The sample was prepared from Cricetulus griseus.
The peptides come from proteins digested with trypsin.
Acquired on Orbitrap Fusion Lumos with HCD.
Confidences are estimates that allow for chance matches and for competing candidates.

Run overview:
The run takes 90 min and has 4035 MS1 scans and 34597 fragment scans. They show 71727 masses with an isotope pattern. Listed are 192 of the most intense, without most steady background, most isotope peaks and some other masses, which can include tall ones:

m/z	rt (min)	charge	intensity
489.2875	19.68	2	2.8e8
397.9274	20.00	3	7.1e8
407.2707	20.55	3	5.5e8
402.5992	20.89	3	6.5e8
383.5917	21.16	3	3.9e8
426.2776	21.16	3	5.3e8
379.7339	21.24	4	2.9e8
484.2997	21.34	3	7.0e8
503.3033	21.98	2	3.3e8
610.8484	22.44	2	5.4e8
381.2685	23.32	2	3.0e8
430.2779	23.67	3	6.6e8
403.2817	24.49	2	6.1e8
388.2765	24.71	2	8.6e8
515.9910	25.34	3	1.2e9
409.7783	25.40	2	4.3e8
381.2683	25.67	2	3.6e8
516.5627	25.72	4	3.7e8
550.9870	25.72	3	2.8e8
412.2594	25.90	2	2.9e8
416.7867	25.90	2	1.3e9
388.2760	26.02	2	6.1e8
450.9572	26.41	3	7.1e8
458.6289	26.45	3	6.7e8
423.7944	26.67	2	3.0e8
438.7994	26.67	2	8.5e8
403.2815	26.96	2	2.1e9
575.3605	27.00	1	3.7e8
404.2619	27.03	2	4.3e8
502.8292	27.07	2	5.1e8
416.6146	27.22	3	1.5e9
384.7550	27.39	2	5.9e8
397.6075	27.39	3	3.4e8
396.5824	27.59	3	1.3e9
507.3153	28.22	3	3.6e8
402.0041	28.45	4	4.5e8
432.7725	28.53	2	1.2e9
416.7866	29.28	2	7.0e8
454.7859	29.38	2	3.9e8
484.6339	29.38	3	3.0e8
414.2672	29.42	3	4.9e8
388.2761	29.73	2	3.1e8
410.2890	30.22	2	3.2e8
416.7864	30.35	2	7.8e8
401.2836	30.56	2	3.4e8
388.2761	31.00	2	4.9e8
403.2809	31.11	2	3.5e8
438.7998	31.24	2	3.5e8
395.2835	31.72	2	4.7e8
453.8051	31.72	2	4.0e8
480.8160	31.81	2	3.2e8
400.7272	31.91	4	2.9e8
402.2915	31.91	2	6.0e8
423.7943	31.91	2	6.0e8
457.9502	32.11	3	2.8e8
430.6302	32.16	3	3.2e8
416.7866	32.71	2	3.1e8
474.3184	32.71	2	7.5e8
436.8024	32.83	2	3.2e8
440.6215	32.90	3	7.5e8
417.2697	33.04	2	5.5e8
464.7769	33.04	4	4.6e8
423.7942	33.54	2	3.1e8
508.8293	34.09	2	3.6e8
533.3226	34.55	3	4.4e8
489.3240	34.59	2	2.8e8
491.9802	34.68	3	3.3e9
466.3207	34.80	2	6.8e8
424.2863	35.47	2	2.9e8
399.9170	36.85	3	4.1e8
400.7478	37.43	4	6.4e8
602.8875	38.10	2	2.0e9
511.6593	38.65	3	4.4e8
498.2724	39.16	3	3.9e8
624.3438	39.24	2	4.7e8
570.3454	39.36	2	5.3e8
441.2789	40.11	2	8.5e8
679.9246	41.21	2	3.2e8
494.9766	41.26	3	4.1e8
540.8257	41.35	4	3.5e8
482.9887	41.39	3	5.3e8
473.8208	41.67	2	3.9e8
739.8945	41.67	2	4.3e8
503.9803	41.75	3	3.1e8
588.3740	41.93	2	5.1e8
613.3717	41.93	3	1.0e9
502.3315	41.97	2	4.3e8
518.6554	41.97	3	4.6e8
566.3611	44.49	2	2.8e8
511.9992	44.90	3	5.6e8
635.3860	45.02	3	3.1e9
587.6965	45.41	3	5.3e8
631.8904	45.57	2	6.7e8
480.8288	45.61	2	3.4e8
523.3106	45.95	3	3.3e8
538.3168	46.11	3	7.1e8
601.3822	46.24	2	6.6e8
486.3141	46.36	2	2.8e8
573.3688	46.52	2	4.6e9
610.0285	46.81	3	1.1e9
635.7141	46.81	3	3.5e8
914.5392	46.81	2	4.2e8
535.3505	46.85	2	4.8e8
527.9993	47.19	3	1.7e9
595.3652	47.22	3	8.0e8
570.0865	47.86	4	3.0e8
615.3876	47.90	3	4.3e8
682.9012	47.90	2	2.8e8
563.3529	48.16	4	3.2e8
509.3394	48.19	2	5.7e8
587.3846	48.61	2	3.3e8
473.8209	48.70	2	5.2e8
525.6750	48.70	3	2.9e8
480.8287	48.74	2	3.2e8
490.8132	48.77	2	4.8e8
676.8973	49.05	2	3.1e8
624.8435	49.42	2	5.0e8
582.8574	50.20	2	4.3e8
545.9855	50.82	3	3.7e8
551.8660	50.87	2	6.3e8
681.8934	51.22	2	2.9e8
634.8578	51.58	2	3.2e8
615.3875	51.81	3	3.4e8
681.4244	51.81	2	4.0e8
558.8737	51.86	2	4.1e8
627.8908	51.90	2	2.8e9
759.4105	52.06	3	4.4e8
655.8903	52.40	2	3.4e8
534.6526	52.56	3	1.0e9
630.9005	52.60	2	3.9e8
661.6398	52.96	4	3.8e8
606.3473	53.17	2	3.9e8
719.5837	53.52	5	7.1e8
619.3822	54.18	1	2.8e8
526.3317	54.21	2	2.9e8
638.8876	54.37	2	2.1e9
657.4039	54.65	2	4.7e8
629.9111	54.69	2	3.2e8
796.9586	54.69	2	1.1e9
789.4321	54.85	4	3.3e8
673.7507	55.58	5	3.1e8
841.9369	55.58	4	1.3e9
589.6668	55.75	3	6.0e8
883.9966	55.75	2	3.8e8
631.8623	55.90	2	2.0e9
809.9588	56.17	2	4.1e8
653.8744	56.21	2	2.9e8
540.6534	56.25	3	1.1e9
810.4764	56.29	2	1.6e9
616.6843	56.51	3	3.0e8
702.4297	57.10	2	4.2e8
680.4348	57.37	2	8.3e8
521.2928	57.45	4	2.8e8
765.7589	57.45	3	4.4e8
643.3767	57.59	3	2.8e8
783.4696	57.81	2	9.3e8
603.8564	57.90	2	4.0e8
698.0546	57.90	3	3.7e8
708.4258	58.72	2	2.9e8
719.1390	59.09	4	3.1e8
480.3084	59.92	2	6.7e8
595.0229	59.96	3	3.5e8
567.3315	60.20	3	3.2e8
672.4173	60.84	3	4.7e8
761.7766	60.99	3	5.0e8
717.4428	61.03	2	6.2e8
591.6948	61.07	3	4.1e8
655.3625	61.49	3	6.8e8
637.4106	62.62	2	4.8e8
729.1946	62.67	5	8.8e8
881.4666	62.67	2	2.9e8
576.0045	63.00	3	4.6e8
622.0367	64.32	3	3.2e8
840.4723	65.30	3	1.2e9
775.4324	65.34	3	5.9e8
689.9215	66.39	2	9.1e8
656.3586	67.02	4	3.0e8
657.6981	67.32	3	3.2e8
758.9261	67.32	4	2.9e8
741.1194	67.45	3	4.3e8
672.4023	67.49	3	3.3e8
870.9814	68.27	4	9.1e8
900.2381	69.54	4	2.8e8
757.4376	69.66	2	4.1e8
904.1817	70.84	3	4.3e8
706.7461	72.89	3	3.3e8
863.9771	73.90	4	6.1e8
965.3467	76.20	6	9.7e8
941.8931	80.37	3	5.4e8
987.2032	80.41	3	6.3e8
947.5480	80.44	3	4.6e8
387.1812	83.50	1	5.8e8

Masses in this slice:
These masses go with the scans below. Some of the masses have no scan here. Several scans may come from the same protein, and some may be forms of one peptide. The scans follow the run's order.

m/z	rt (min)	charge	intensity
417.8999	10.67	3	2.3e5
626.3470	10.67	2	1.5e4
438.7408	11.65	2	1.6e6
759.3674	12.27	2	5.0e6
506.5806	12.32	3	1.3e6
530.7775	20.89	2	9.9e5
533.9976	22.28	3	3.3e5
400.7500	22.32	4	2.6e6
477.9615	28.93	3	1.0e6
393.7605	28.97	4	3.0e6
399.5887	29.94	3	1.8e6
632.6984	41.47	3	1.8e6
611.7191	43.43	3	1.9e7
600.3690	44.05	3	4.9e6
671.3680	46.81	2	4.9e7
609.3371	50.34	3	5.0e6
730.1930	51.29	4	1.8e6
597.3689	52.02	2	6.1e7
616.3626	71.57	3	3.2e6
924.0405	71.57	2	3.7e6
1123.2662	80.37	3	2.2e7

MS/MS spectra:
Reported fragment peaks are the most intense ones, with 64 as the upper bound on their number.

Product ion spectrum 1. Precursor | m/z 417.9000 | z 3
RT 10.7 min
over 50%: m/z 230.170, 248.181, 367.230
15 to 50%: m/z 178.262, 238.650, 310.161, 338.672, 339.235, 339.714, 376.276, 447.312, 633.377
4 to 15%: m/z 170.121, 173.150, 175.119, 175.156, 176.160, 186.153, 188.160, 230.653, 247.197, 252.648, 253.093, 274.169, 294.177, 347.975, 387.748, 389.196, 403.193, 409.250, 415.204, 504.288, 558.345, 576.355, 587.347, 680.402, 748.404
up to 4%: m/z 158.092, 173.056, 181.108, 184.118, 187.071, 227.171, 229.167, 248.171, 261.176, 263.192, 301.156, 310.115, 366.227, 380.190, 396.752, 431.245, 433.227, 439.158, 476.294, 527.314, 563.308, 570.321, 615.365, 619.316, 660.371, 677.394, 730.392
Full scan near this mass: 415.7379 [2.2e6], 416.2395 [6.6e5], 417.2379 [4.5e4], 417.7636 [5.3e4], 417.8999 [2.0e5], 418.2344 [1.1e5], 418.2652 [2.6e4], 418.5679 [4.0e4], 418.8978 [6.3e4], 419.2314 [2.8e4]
Identified fragments: 376.276 y1, 447.312 y2, 576.355 y3, 633.377 y4, 748.404 y5, 367.230 b1, 184.118 b1^2, 504.288 b2, 252.648 b2^2, 619.316 b3, 310.161 b3^2, 338.672 b4^2, 403.193 b5^2, 558.345 y3-H2O, 615.365 y4-H2O, 730.392 y5-H2O, 301.156 b3-H2O^2, 339.235 a1, 476.294 a2, 173.056 DG internal, 187.071 GE internal, 253.093 HD internal, 310.115 HDG internal, 439.158 HDGE internal, 230.170 whole tag
Peptide call: [+229.1629]-HHDGEAK[+229.1629] (0.99)

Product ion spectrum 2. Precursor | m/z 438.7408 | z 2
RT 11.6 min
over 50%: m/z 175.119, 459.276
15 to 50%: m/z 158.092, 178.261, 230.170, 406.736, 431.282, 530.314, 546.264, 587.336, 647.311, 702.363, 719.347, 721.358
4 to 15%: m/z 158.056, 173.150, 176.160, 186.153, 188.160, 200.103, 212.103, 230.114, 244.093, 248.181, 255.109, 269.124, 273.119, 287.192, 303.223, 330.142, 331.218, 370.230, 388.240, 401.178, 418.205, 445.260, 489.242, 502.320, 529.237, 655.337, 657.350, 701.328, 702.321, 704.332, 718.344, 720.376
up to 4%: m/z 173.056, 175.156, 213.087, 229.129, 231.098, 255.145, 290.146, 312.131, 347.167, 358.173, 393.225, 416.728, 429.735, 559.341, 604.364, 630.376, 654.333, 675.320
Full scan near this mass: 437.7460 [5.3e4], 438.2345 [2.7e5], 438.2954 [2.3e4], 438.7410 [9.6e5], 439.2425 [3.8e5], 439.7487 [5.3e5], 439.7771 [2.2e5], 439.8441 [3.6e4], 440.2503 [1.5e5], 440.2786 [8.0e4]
Identified fragments: 175.119 y1, 290.146 y2, 347.167 y3, 418.205 y4, 489.242 y5, 546.264 y6, 331.218 b1, 388.240 b2, 459.276 b3, 530.314 b4, 587.336 b5, 702.363 b6, 158.092 y1-NH3, 273.119 y2-NH3, 330.142 y3-NH3, 401.178 y4-NH3, 529.237 y6-NH3, 370.230 b2-H2O, 303.223 a1, 431.282 a3, 502.320 a4, 559.341 a5, 429.735 precursor-H2O^2, 173.056 GD internal, 200.103 GAA internal, 244.093 AGD internal, 230.170 whole tag
Peptide call: [+229.1629]-TGAAGDR (0.99)

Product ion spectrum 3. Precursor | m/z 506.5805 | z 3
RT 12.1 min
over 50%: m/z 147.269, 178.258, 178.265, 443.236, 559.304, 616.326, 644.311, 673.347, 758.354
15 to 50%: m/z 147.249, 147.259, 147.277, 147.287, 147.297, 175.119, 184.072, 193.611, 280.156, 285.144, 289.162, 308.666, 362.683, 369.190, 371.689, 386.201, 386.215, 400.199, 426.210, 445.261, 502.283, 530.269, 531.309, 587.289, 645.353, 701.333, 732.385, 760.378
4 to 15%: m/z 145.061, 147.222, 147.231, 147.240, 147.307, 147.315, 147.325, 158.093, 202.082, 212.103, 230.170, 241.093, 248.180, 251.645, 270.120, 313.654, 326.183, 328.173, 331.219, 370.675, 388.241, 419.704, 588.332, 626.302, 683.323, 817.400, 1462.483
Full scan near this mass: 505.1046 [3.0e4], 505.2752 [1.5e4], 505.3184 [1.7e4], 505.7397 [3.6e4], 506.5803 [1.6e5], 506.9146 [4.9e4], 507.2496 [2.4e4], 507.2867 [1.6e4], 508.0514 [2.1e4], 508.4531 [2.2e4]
Identified fragments: 175.119 y1, 289.162 y3, 386.215 y4, 193.611 y4^2, 443.236 y5, 530.269 y6, 587.289 y7, 644.311 y8, 701.333 y9, 758.354 y10, 331.219 b1, 388.241 b2, 445.261 b3, 502.283 b4, 559.304 b5, 616.326 b6, 673.347 b7, 760.378 b8, 817.400 b9, 158.093 y1-NH3, 369.190 y4-NH3, 426.210 y5-NH3, 285.144 y7-H2O^2, 626.302 y8-H2O, 313.654 y8-H2O^2, 683.323 y9-H2O, 370.675 y10-H2O^2, 531.309 a5, 588.332 a6, 645.353 a7, 732.385 a8, 145.061 GS internal, 184.072 GGS-H2O internal, 202.082 GGS internal, 212.103 GPG internal, 230.170 whole tag
Peptide call: [+229.1629]-TGGGGGGSGGGGSGPGGR (0.99)

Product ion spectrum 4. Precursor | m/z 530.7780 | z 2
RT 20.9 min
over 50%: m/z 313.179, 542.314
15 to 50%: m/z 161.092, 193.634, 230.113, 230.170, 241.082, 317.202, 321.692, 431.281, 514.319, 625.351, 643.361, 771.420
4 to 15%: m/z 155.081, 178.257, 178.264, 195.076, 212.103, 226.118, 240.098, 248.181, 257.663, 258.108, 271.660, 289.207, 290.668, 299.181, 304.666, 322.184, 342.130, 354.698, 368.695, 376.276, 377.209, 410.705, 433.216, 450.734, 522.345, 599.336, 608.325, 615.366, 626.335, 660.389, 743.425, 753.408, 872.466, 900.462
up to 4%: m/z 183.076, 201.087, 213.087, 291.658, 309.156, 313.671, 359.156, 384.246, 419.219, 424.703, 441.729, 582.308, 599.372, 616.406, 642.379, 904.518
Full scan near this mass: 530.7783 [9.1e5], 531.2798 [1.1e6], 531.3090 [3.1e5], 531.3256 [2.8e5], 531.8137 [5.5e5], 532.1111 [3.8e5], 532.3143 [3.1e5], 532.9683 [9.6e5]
Identified fragments: 161.092 y2, 317.202 b1, 542.314 b3, 643.361 b4, 771.420 b5, 900.462 b6, 625.351 b4-H2O, 626.335 b4-NH3, 753.408 b5-H2O, 289.207 a1, 514.319 a3, 615.366 a4, 743.425 a5, 872.466 a6, 359.156 TQE internal, 230.170 whole tag
Peptide call: [+229.1629]-SPQTQEAA (0.98)

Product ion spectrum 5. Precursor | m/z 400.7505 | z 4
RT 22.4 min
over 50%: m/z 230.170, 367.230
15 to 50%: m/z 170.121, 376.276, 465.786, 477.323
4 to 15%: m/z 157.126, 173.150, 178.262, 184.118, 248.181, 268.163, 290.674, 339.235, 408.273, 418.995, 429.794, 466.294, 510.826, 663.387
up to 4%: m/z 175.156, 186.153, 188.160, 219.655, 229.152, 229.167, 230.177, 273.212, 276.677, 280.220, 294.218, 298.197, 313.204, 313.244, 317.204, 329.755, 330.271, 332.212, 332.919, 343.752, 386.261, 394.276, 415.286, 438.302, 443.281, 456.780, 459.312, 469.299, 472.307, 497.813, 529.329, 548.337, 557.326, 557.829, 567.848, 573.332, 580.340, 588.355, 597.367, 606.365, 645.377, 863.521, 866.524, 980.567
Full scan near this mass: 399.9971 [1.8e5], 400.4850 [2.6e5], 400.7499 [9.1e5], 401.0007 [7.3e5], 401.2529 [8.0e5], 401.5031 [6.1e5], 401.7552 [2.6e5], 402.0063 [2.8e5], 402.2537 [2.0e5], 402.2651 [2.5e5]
Identified fragments: 376.276 y1, 477.323 y2, 606.365 y3, 663.387 y4, 510.826 y5^2, 567.848 y6^2, 367.230 b1, 184.118 b1^2, 466.294 b2, 580.340 b3, 290.674 b3^2, 469.299 b4^2, 313.204 b4^3, 497.813 b5^2, 332.212 b5^3, 459.312 y2-H2O, 588.355 y3-H2O, 645.377 y4-H2O, 339.235 a1, 438.302 a2, 529.329 NK[+229.1629]G internal, 230.170 whole tag
Peptide call: [+229.1629]-HVNK[+229.1629]GETK[+229.1629] (0.99)

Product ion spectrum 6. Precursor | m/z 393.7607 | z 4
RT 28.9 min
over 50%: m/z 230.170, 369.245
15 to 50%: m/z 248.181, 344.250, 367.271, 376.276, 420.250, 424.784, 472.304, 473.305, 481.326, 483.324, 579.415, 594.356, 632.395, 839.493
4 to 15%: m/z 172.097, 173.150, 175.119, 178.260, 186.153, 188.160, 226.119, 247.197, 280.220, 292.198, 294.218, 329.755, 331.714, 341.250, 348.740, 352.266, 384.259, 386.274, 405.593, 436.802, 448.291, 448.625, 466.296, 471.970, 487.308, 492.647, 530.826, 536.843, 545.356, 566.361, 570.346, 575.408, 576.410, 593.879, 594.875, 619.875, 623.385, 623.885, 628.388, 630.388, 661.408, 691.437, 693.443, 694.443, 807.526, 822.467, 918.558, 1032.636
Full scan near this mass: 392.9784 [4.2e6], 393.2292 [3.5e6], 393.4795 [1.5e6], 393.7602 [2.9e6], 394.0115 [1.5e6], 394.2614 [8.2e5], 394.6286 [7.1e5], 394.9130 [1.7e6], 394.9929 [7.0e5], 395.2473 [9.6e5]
Identified fragments: 376.276 y1, 367.271 y2^2, 424.784 y3^2, 481.326 y4^2, 545.356 y5^2, 593.879 y6^2, 386.274 b1, 483.324 b2, 839.493 b5, 420.250 b5^2, 536.843 y5-NH3^2, 466.296 b2-NH3, 594.356 b3-NH3, 822.467 b5-NH3, 230.170 whole tag
Peptide call: [+229.1629]-RPQIDK[+229.1629]K[+229.1629] (0.99)

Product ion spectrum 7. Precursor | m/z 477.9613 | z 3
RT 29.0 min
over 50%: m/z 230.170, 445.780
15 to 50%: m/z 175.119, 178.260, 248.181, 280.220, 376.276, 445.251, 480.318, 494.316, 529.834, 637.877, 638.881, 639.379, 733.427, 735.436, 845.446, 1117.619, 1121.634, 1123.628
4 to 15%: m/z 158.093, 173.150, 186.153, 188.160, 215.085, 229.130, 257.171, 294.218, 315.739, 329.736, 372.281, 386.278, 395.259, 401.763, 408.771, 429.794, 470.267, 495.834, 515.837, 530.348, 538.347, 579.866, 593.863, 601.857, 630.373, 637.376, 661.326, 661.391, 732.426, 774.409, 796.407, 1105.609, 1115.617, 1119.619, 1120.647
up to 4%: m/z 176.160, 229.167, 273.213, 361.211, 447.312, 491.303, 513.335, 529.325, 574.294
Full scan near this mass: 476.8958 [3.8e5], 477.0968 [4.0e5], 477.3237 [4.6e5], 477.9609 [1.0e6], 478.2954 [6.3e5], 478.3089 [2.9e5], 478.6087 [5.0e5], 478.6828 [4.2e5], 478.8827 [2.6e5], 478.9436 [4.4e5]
Identified fragments: 175.119 y1, 445.251 y4, 574.294 y5, 661.326 y6, 774.409 y7, 845.446 y8, 294.218 b1^2, 329.736 b2^2, 386.278 b3^2, 429.794 b4^2, 494.316 b5^2, 529.834 b6^2, 593.863 b7^2, 158.093 y1-NH3, 229.130 y2-NH3, 230.170 whole tag
Peptide call: [+229.1629]-K[+229.1629]ALSEAQAR (0.99)

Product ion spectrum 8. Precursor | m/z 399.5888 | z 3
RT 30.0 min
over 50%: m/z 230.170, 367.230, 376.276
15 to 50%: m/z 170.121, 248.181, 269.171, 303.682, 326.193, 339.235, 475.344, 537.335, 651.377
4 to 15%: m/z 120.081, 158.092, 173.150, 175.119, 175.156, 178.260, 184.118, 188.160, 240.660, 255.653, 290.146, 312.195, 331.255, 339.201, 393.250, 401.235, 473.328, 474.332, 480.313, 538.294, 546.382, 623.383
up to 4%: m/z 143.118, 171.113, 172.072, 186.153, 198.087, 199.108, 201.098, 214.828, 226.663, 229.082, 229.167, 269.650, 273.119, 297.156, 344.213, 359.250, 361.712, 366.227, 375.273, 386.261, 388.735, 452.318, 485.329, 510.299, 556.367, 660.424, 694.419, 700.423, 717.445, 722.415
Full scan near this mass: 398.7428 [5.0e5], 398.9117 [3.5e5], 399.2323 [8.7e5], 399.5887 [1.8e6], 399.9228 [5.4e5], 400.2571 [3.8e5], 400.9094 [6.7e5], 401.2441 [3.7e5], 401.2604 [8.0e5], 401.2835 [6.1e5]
Identified fragments: 376.276 y1, 475.344 y2, 546.382 y3, 660.424 y4, 717.445 y5, 367.230 b1, 184.118 b1^2, 480.313 b2, 240.660 b2^2, 537.335 b3, 269.171 b3^2, 651.377 b4, 326.193 b4^2, 722.415 b5, 361.712 b5^2, 359.250 y1-NH3, 700.423 y5-NH3, 339.235 a1, 452.318 a2, 623.383 a4, 694.419 a5, 143.118 LG-CO internal, 171.113 LG internal, 172.072 GN internal, 230.170 whole tag
Peptide call: [+229.1629]-HLGNAVK[+229.1629] (0.99)

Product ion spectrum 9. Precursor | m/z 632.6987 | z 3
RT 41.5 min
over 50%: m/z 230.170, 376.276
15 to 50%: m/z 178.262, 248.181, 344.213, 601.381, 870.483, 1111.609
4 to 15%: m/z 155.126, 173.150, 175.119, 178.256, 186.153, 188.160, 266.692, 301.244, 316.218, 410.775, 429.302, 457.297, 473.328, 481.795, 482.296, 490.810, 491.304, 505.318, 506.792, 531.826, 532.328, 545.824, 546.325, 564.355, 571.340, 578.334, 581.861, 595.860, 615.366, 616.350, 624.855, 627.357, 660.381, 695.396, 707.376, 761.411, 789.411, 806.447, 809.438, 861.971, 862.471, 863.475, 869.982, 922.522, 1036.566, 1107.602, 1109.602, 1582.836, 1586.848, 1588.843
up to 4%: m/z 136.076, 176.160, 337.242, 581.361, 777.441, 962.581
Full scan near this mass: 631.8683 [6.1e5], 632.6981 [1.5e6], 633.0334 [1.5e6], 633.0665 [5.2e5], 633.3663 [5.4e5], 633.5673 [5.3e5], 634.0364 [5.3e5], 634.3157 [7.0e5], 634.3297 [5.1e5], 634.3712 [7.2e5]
Identified fragments: 376.276 y1, 491.304 y2, 578.334 y3, 707.376 y4, 806.447 y5, 344.213 b1, 962.581 b4, 481.795 b4^2, 545.824 b5^2, 316.218 a1, 230.170 whole tag, 546.325 b5^2 13C
Peptide call: [+229.1629]-NK[+229.1629]FNQVESDK[+229.1629] (0.99)

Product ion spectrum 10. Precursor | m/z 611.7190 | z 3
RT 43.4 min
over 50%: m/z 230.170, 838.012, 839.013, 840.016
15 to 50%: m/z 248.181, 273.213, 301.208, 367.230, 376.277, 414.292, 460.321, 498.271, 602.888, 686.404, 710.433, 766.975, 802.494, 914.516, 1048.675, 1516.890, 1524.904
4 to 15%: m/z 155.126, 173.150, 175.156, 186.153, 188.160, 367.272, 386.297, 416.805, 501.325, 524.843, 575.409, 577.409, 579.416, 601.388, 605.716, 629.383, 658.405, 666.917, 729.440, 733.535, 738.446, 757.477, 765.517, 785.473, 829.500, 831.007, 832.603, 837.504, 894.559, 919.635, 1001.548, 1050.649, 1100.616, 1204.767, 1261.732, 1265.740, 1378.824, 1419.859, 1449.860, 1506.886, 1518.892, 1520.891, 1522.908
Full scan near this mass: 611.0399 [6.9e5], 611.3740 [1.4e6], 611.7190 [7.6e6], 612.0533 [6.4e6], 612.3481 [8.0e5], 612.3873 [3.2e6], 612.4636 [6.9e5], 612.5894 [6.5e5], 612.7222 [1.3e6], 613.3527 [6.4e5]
Identified fragments: 376.277 y1, 733.535 y2, 367.272 y2^2, 832.603 y3, 416.805 y3^2, 919.635 y4, 460.321 y4^2, 1048.675 y5, 524.843 y5^2, 1204.767 y7, 602.888 y7^2, 666.917 y8^2, 1419.859 y9, 710.433 y9^2, 766.975 y10^2, 301.208 b1, 414.292 b2, 501.325 b3, 629.383 b4, 686.404 b5, 785.473 b6, 914.516 b7, 1001.548 b8, 1100.616 b9, 729.440 b10^2, 658.405 y8-NH3^2, 273.213 a1, 386.297 a2, 601.388 a4, 757.477 a6, 605.716 precursor-H2O^3, 230.170 whole tag
Peptide call: [+229.1629]-AISQGVESVK[+229.1629]K[+229.1629] (0.99)

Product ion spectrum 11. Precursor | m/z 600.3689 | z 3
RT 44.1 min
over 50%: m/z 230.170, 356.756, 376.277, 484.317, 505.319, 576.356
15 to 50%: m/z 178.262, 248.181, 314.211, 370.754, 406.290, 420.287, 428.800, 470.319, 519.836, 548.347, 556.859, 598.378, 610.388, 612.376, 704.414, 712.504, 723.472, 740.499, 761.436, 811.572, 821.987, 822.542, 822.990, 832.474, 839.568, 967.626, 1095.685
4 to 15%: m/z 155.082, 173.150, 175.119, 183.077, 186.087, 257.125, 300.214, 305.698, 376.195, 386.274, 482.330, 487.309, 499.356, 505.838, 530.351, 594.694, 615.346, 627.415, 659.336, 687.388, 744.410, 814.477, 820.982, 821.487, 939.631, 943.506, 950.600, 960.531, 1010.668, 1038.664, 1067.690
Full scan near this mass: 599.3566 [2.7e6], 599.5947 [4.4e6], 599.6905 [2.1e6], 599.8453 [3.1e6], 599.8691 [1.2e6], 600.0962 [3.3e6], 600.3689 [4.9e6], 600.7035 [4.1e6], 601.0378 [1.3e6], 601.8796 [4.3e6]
Identified fragments: 376.277 y1, 505.319 y2, 576.356 y3, 704.414 y4, 761.436 y5, 832.474 y6, 960.531 y7, 386.274 b1, 499.356 b2, 627.415 b3, 314.211 b3^2, 740.499 b4, 370.754 b4^2, 839.568 b5, 420.287 b5^2, 967.626 b6, 484.317 b6^2, 1038.664 b7, 519.836 b7^2, 1095.685 b8, 548.347 b8^2, 612.376 b9^2, 487.309 y2-H2O, 687.388 y4-NH3, 744.410 y5-NH3, 943.506 y7-NH3, 482.330 b2-NH3, 610.388 b3-NH3, 305.698 b3-NH3^2, 723.472 b4-NH3, 822.542 b5-NH3, 950.600 b6-NH3, 712.504 a4, 811.572 a5, 939.631 a6, 1010.668 a7, 1067.690 a8, 594.694 precursor-NH3^3, 186.087 GQ internal, 257.125 QAG internal, 230.170 whole tag
Peptide call: [+229.1629]-RLQLVQAGQAEK[+229.1629] (0.99)

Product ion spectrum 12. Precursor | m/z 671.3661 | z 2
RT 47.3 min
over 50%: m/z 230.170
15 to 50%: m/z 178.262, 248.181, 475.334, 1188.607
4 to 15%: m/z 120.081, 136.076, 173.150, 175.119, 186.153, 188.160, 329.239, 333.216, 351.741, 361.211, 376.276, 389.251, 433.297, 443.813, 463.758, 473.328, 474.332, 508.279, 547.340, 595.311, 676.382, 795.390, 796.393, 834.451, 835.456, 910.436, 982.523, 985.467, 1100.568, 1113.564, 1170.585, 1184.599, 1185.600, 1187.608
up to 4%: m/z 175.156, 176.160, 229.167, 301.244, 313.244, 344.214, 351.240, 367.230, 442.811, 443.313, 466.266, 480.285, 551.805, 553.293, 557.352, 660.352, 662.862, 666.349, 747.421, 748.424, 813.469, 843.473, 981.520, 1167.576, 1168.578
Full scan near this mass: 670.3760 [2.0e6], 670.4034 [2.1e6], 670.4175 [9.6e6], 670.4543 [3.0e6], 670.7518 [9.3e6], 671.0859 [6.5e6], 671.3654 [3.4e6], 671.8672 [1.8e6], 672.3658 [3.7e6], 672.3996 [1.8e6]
Identified fragments: 376.276 y1, 433.297 y2, 547.340 y3, 676.382 y4, 747.421 y5, 834.451 y6, 981.520 y7, 361.211 b1, 508.279 b2, 595.311 b3, 666.349 b4, 795.390 b5, 333.216 a1, 480.285 a2, 120.081 imm(F), 230.170 whole tag
Peptide call: [+229.1629]-MFSAENGK[+229.1629] (0.99)

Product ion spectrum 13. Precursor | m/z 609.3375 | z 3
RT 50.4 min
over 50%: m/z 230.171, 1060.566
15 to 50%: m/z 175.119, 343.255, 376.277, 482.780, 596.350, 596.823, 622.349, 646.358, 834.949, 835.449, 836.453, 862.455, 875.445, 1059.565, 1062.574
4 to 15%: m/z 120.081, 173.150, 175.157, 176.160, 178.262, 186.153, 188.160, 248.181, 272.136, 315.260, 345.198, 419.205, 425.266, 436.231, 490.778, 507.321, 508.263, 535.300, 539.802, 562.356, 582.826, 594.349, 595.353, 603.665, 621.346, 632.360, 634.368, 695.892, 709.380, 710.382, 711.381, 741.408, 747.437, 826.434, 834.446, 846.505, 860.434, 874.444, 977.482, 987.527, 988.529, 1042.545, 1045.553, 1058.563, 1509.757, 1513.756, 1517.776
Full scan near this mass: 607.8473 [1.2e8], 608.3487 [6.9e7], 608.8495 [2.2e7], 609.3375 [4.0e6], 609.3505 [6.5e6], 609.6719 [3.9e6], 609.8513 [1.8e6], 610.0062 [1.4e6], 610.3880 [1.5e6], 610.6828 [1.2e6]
Identified fragments: 175.119 y1, 436.231 y3, 535.300 y4, 634.368 y5, 862.455 y7, 977.482 y8, 741.408 y10^2, 345.198 b1, 425.266 b3^2, 482.780 b4^2, 539.802 b5^2, 596.823 b6^2, 646.358 b7^2, 695.892 b8^2, 272.136 y2-NH3, 419.205 y3-NH3, 603.665 precursor-NH3^3, 120.081 imm(F), 230.171 whole tag
Peptide call: [+229.1629]-DFK[+229.1629]DNNVVFNR (0.99)

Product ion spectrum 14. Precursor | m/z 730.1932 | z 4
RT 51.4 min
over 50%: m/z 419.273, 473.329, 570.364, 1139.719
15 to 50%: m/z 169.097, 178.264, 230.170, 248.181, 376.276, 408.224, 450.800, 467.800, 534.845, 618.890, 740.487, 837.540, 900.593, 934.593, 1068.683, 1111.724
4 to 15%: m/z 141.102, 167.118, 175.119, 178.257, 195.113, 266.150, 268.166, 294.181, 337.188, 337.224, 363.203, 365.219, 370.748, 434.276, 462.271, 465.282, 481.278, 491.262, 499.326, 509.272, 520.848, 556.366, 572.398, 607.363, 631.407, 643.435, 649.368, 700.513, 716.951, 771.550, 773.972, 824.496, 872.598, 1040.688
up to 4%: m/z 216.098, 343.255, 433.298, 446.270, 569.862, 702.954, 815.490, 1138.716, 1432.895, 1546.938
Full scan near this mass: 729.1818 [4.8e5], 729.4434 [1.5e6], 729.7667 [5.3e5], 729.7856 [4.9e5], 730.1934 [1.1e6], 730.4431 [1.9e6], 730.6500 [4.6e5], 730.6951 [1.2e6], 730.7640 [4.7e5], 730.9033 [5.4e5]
Identified fragments: 376.276 y1, 473.329 y2, 572.398 y3, 643.435 y4, 740.487 y5, 370.748 y5^2, 837.540 y6, 419.273 y6^2, 934.593 y7, 467.800 y7^2, 343.255 b1, 700.513 b2, 771.550 b3, 900.593 b4, 450.800 b4^2, 499.326 b5^2, 1068.683 b6, 534.845 b6^2, 1139.719 b7, 570.364 b7^2, 618.890 b8^2, 1432.895 b10, 716.951 b10^2, 1546.938 b11, 773.972 b11^2, 824.496 b12^2, 815.490 b12-H2O^2, 872.598 a4, 1040.688 a6, 1111.724 a7, 141.102 PA-CO internal, 167.118 PP-CO internal, 169.097 PA internal, 195.113 PP internal, 216.098 NT internal, 266.150 APP internal, 268.166 PAV internal, 294.181 PPV internal, 337.188 PAAP internal, 363.203 PAPP internal, 365.219 APPV internal, 408.224 PPVN internal, 462.271 PPPAV internal, 509.272 PPVNT internal, 230.170 whole tag
Peptide call: [+229.1629]-LK[+229.1629]AEPAAPPVNTPAPAPPPAVPK[+229.1629] (0.99)

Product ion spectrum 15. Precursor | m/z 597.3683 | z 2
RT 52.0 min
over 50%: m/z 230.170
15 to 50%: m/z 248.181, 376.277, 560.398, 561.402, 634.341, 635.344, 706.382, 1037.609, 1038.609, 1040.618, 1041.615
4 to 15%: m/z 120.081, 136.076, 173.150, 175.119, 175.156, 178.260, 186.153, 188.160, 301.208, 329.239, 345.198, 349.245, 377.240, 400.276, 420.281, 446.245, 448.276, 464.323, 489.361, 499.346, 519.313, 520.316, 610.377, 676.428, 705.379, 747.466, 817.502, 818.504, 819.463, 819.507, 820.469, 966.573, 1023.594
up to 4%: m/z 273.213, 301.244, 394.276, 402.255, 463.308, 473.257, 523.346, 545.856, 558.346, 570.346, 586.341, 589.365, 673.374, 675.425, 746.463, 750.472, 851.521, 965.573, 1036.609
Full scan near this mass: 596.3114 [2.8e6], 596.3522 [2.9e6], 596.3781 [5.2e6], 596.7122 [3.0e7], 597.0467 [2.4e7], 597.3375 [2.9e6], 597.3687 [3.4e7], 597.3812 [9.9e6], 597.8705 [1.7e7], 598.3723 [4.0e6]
Identified fragments: 376.277 y1, 489.361 y2, 560.398 y3, 675.425 y4, 746.463 y5, 817.502 y6, 377.240 b1, 448.276 b2, 519.313 b3, 634.341 b4, 705.379 b5, 349.245 a1, 420.281 a2, 120.081 imm(F), 230.170 whole tag
Peptide call: [+229.1629]-FAADAIK[+229.1629] (0.99)

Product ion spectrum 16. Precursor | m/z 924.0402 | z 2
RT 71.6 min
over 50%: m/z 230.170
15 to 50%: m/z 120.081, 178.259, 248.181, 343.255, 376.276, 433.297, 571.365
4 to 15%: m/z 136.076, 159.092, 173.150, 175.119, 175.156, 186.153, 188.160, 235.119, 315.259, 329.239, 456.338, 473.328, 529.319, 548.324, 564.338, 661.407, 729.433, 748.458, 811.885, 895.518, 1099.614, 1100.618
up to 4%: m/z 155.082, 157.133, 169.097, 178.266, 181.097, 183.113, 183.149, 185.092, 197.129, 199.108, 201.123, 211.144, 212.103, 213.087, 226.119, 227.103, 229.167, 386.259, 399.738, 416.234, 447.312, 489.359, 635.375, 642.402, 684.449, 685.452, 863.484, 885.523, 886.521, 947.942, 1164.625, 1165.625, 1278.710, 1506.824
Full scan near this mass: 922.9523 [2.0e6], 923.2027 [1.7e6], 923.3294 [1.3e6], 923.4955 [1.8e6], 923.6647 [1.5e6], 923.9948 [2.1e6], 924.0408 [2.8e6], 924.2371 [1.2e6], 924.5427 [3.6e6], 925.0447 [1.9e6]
Identified fragments: 376.276 y1, 433.297 y2, 564.338 y3, 635.375 y4, 748.458 y5, 863.484 y6, 343.255 b1, 456.338 b2, 571.365 b3, 684.449 b4, 885.523 b6, 1099.614 b8, 315.259 a1, 230.170 whole tag, 886.521 b6 13C
Peptide call: [+229.1629]-ILDISNVDLAMGK[+229.1629] (0.99)

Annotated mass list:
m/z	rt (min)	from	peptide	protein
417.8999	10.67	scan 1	[+229.1629]-HHDGEAK[+229.1629]	Kif13b
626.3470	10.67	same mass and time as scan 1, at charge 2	[+229.1629]-HHDGEAK[+229.1629]	Kif13b
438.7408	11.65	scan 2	[+229.1629]-TGAAGDR	Kif13b
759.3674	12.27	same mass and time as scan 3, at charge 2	[+229.1629]-TGGGGGGSGGGGSGPGGR	Prrc2a
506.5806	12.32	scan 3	[+229.1629]-TGGGGGGSGGGGSGPGGR	Prrc2a
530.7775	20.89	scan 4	[+229.1629]-SPQTQEAA	Farsa
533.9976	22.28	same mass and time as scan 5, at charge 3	[+229.1629]-HVNK[+229.1629]GETK[+229.1629]	Trmt1l
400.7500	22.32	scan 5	[+229.1629]-HVNK[+229.1629]GETK[+229.1629]	Trmt1l
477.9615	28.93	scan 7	[+229.1629]-K[+229.1629]ALSEAQAR	Serine/threonine-protein kinase N2 (A0A061ILT0)
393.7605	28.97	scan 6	[+229.1629]-RPQIDK[+229.1629]K[+229.1629]	Tmx2
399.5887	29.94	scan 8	[+229.1629]-HLGNAVK[+229.1629]	Trmt1l
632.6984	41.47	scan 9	[+229.1629]-NK[+229.1629]FNQVESDK[+229.1629]	Galnt2
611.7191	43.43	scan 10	[+229.1629]-AISQGVESVK[+229.1629]K[+229.1629]	Mitochondrial import inner membrane translocase subunit TIM44 (A0A061I837)
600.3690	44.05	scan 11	[+229.1629]-RLQLVQAGQAEK[+229.1629]	Farsa
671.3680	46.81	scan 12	[+229.1629]-MFSAENGK[+229.1629]	TALDO1
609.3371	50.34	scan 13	[+229.1629]-DFK[+229.1629]DNNVVFNR	Mitochondrial import inner membrane translocase subunit TIM44 (A0A061I837)
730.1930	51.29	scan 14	[+229.1629]-LK[+229.1629]AEPAAPPVNTPAPAPPPAVPK[+229.1629]	Prrc2a
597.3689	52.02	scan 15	[+229.1629]-FAADAIK[+229.1629]	TALDO1
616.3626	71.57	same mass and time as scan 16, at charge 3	[+229.1629]-ILDISNVDLAMGK[+229.1629]	Mitochondrial import inner membrane translocase subunit TIM44 (A0A061I837)
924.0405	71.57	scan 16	[+229.1629]-ILDISNVDLAMGK[+229.1629]	Mitochondrial import inner membrane translocase subunit TIM44 (A0A061I837)
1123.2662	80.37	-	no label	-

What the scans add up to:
- Scans 1 and 2: 2 peptides of Kinesin-like protein KIF13B isoform X4 (Kif13b, A0A9J7EY05). These scans cover residues 263-269 and 1215-1221 of its 1848 residues.
- Scans 3 and 14: 2 peptides of Protein PRRC2A isoform X2 (Prrc2a, A0A9J7F0M1). These scans cover residues 502-524 and 1419-1436 of its 2174 residues.
- Scans 4 and 11: 2 peptides of Phenylalanine--tRNA ligase alpha subunit (Farsa, G3HCX7). These scans cover residues 139-150 and 501-508 of its 508 residues.
- Scans 5 and 8: 2 peptides of tRNA (guanine(27)-N(2))-dimethyltransferase (Trmt1l, A0A9J7G2V4). These scans cover residues 209-216 and 299-305 of its 734 residues.
- Scans 10, 13 and 16: 3 peptides of Mitochondrial import inner membrane translocase subunit TIM44 (H671_4g12113, A0A061I837). These scans cover residues 196-206, 265-275 and 387-399 of its 470 residues.
- Scans 12 and 15: 2 peptides of Transaldolase (TALDO1, Q8VI73). These scans cover residues 315-321 and 330-337 of its 337 residues.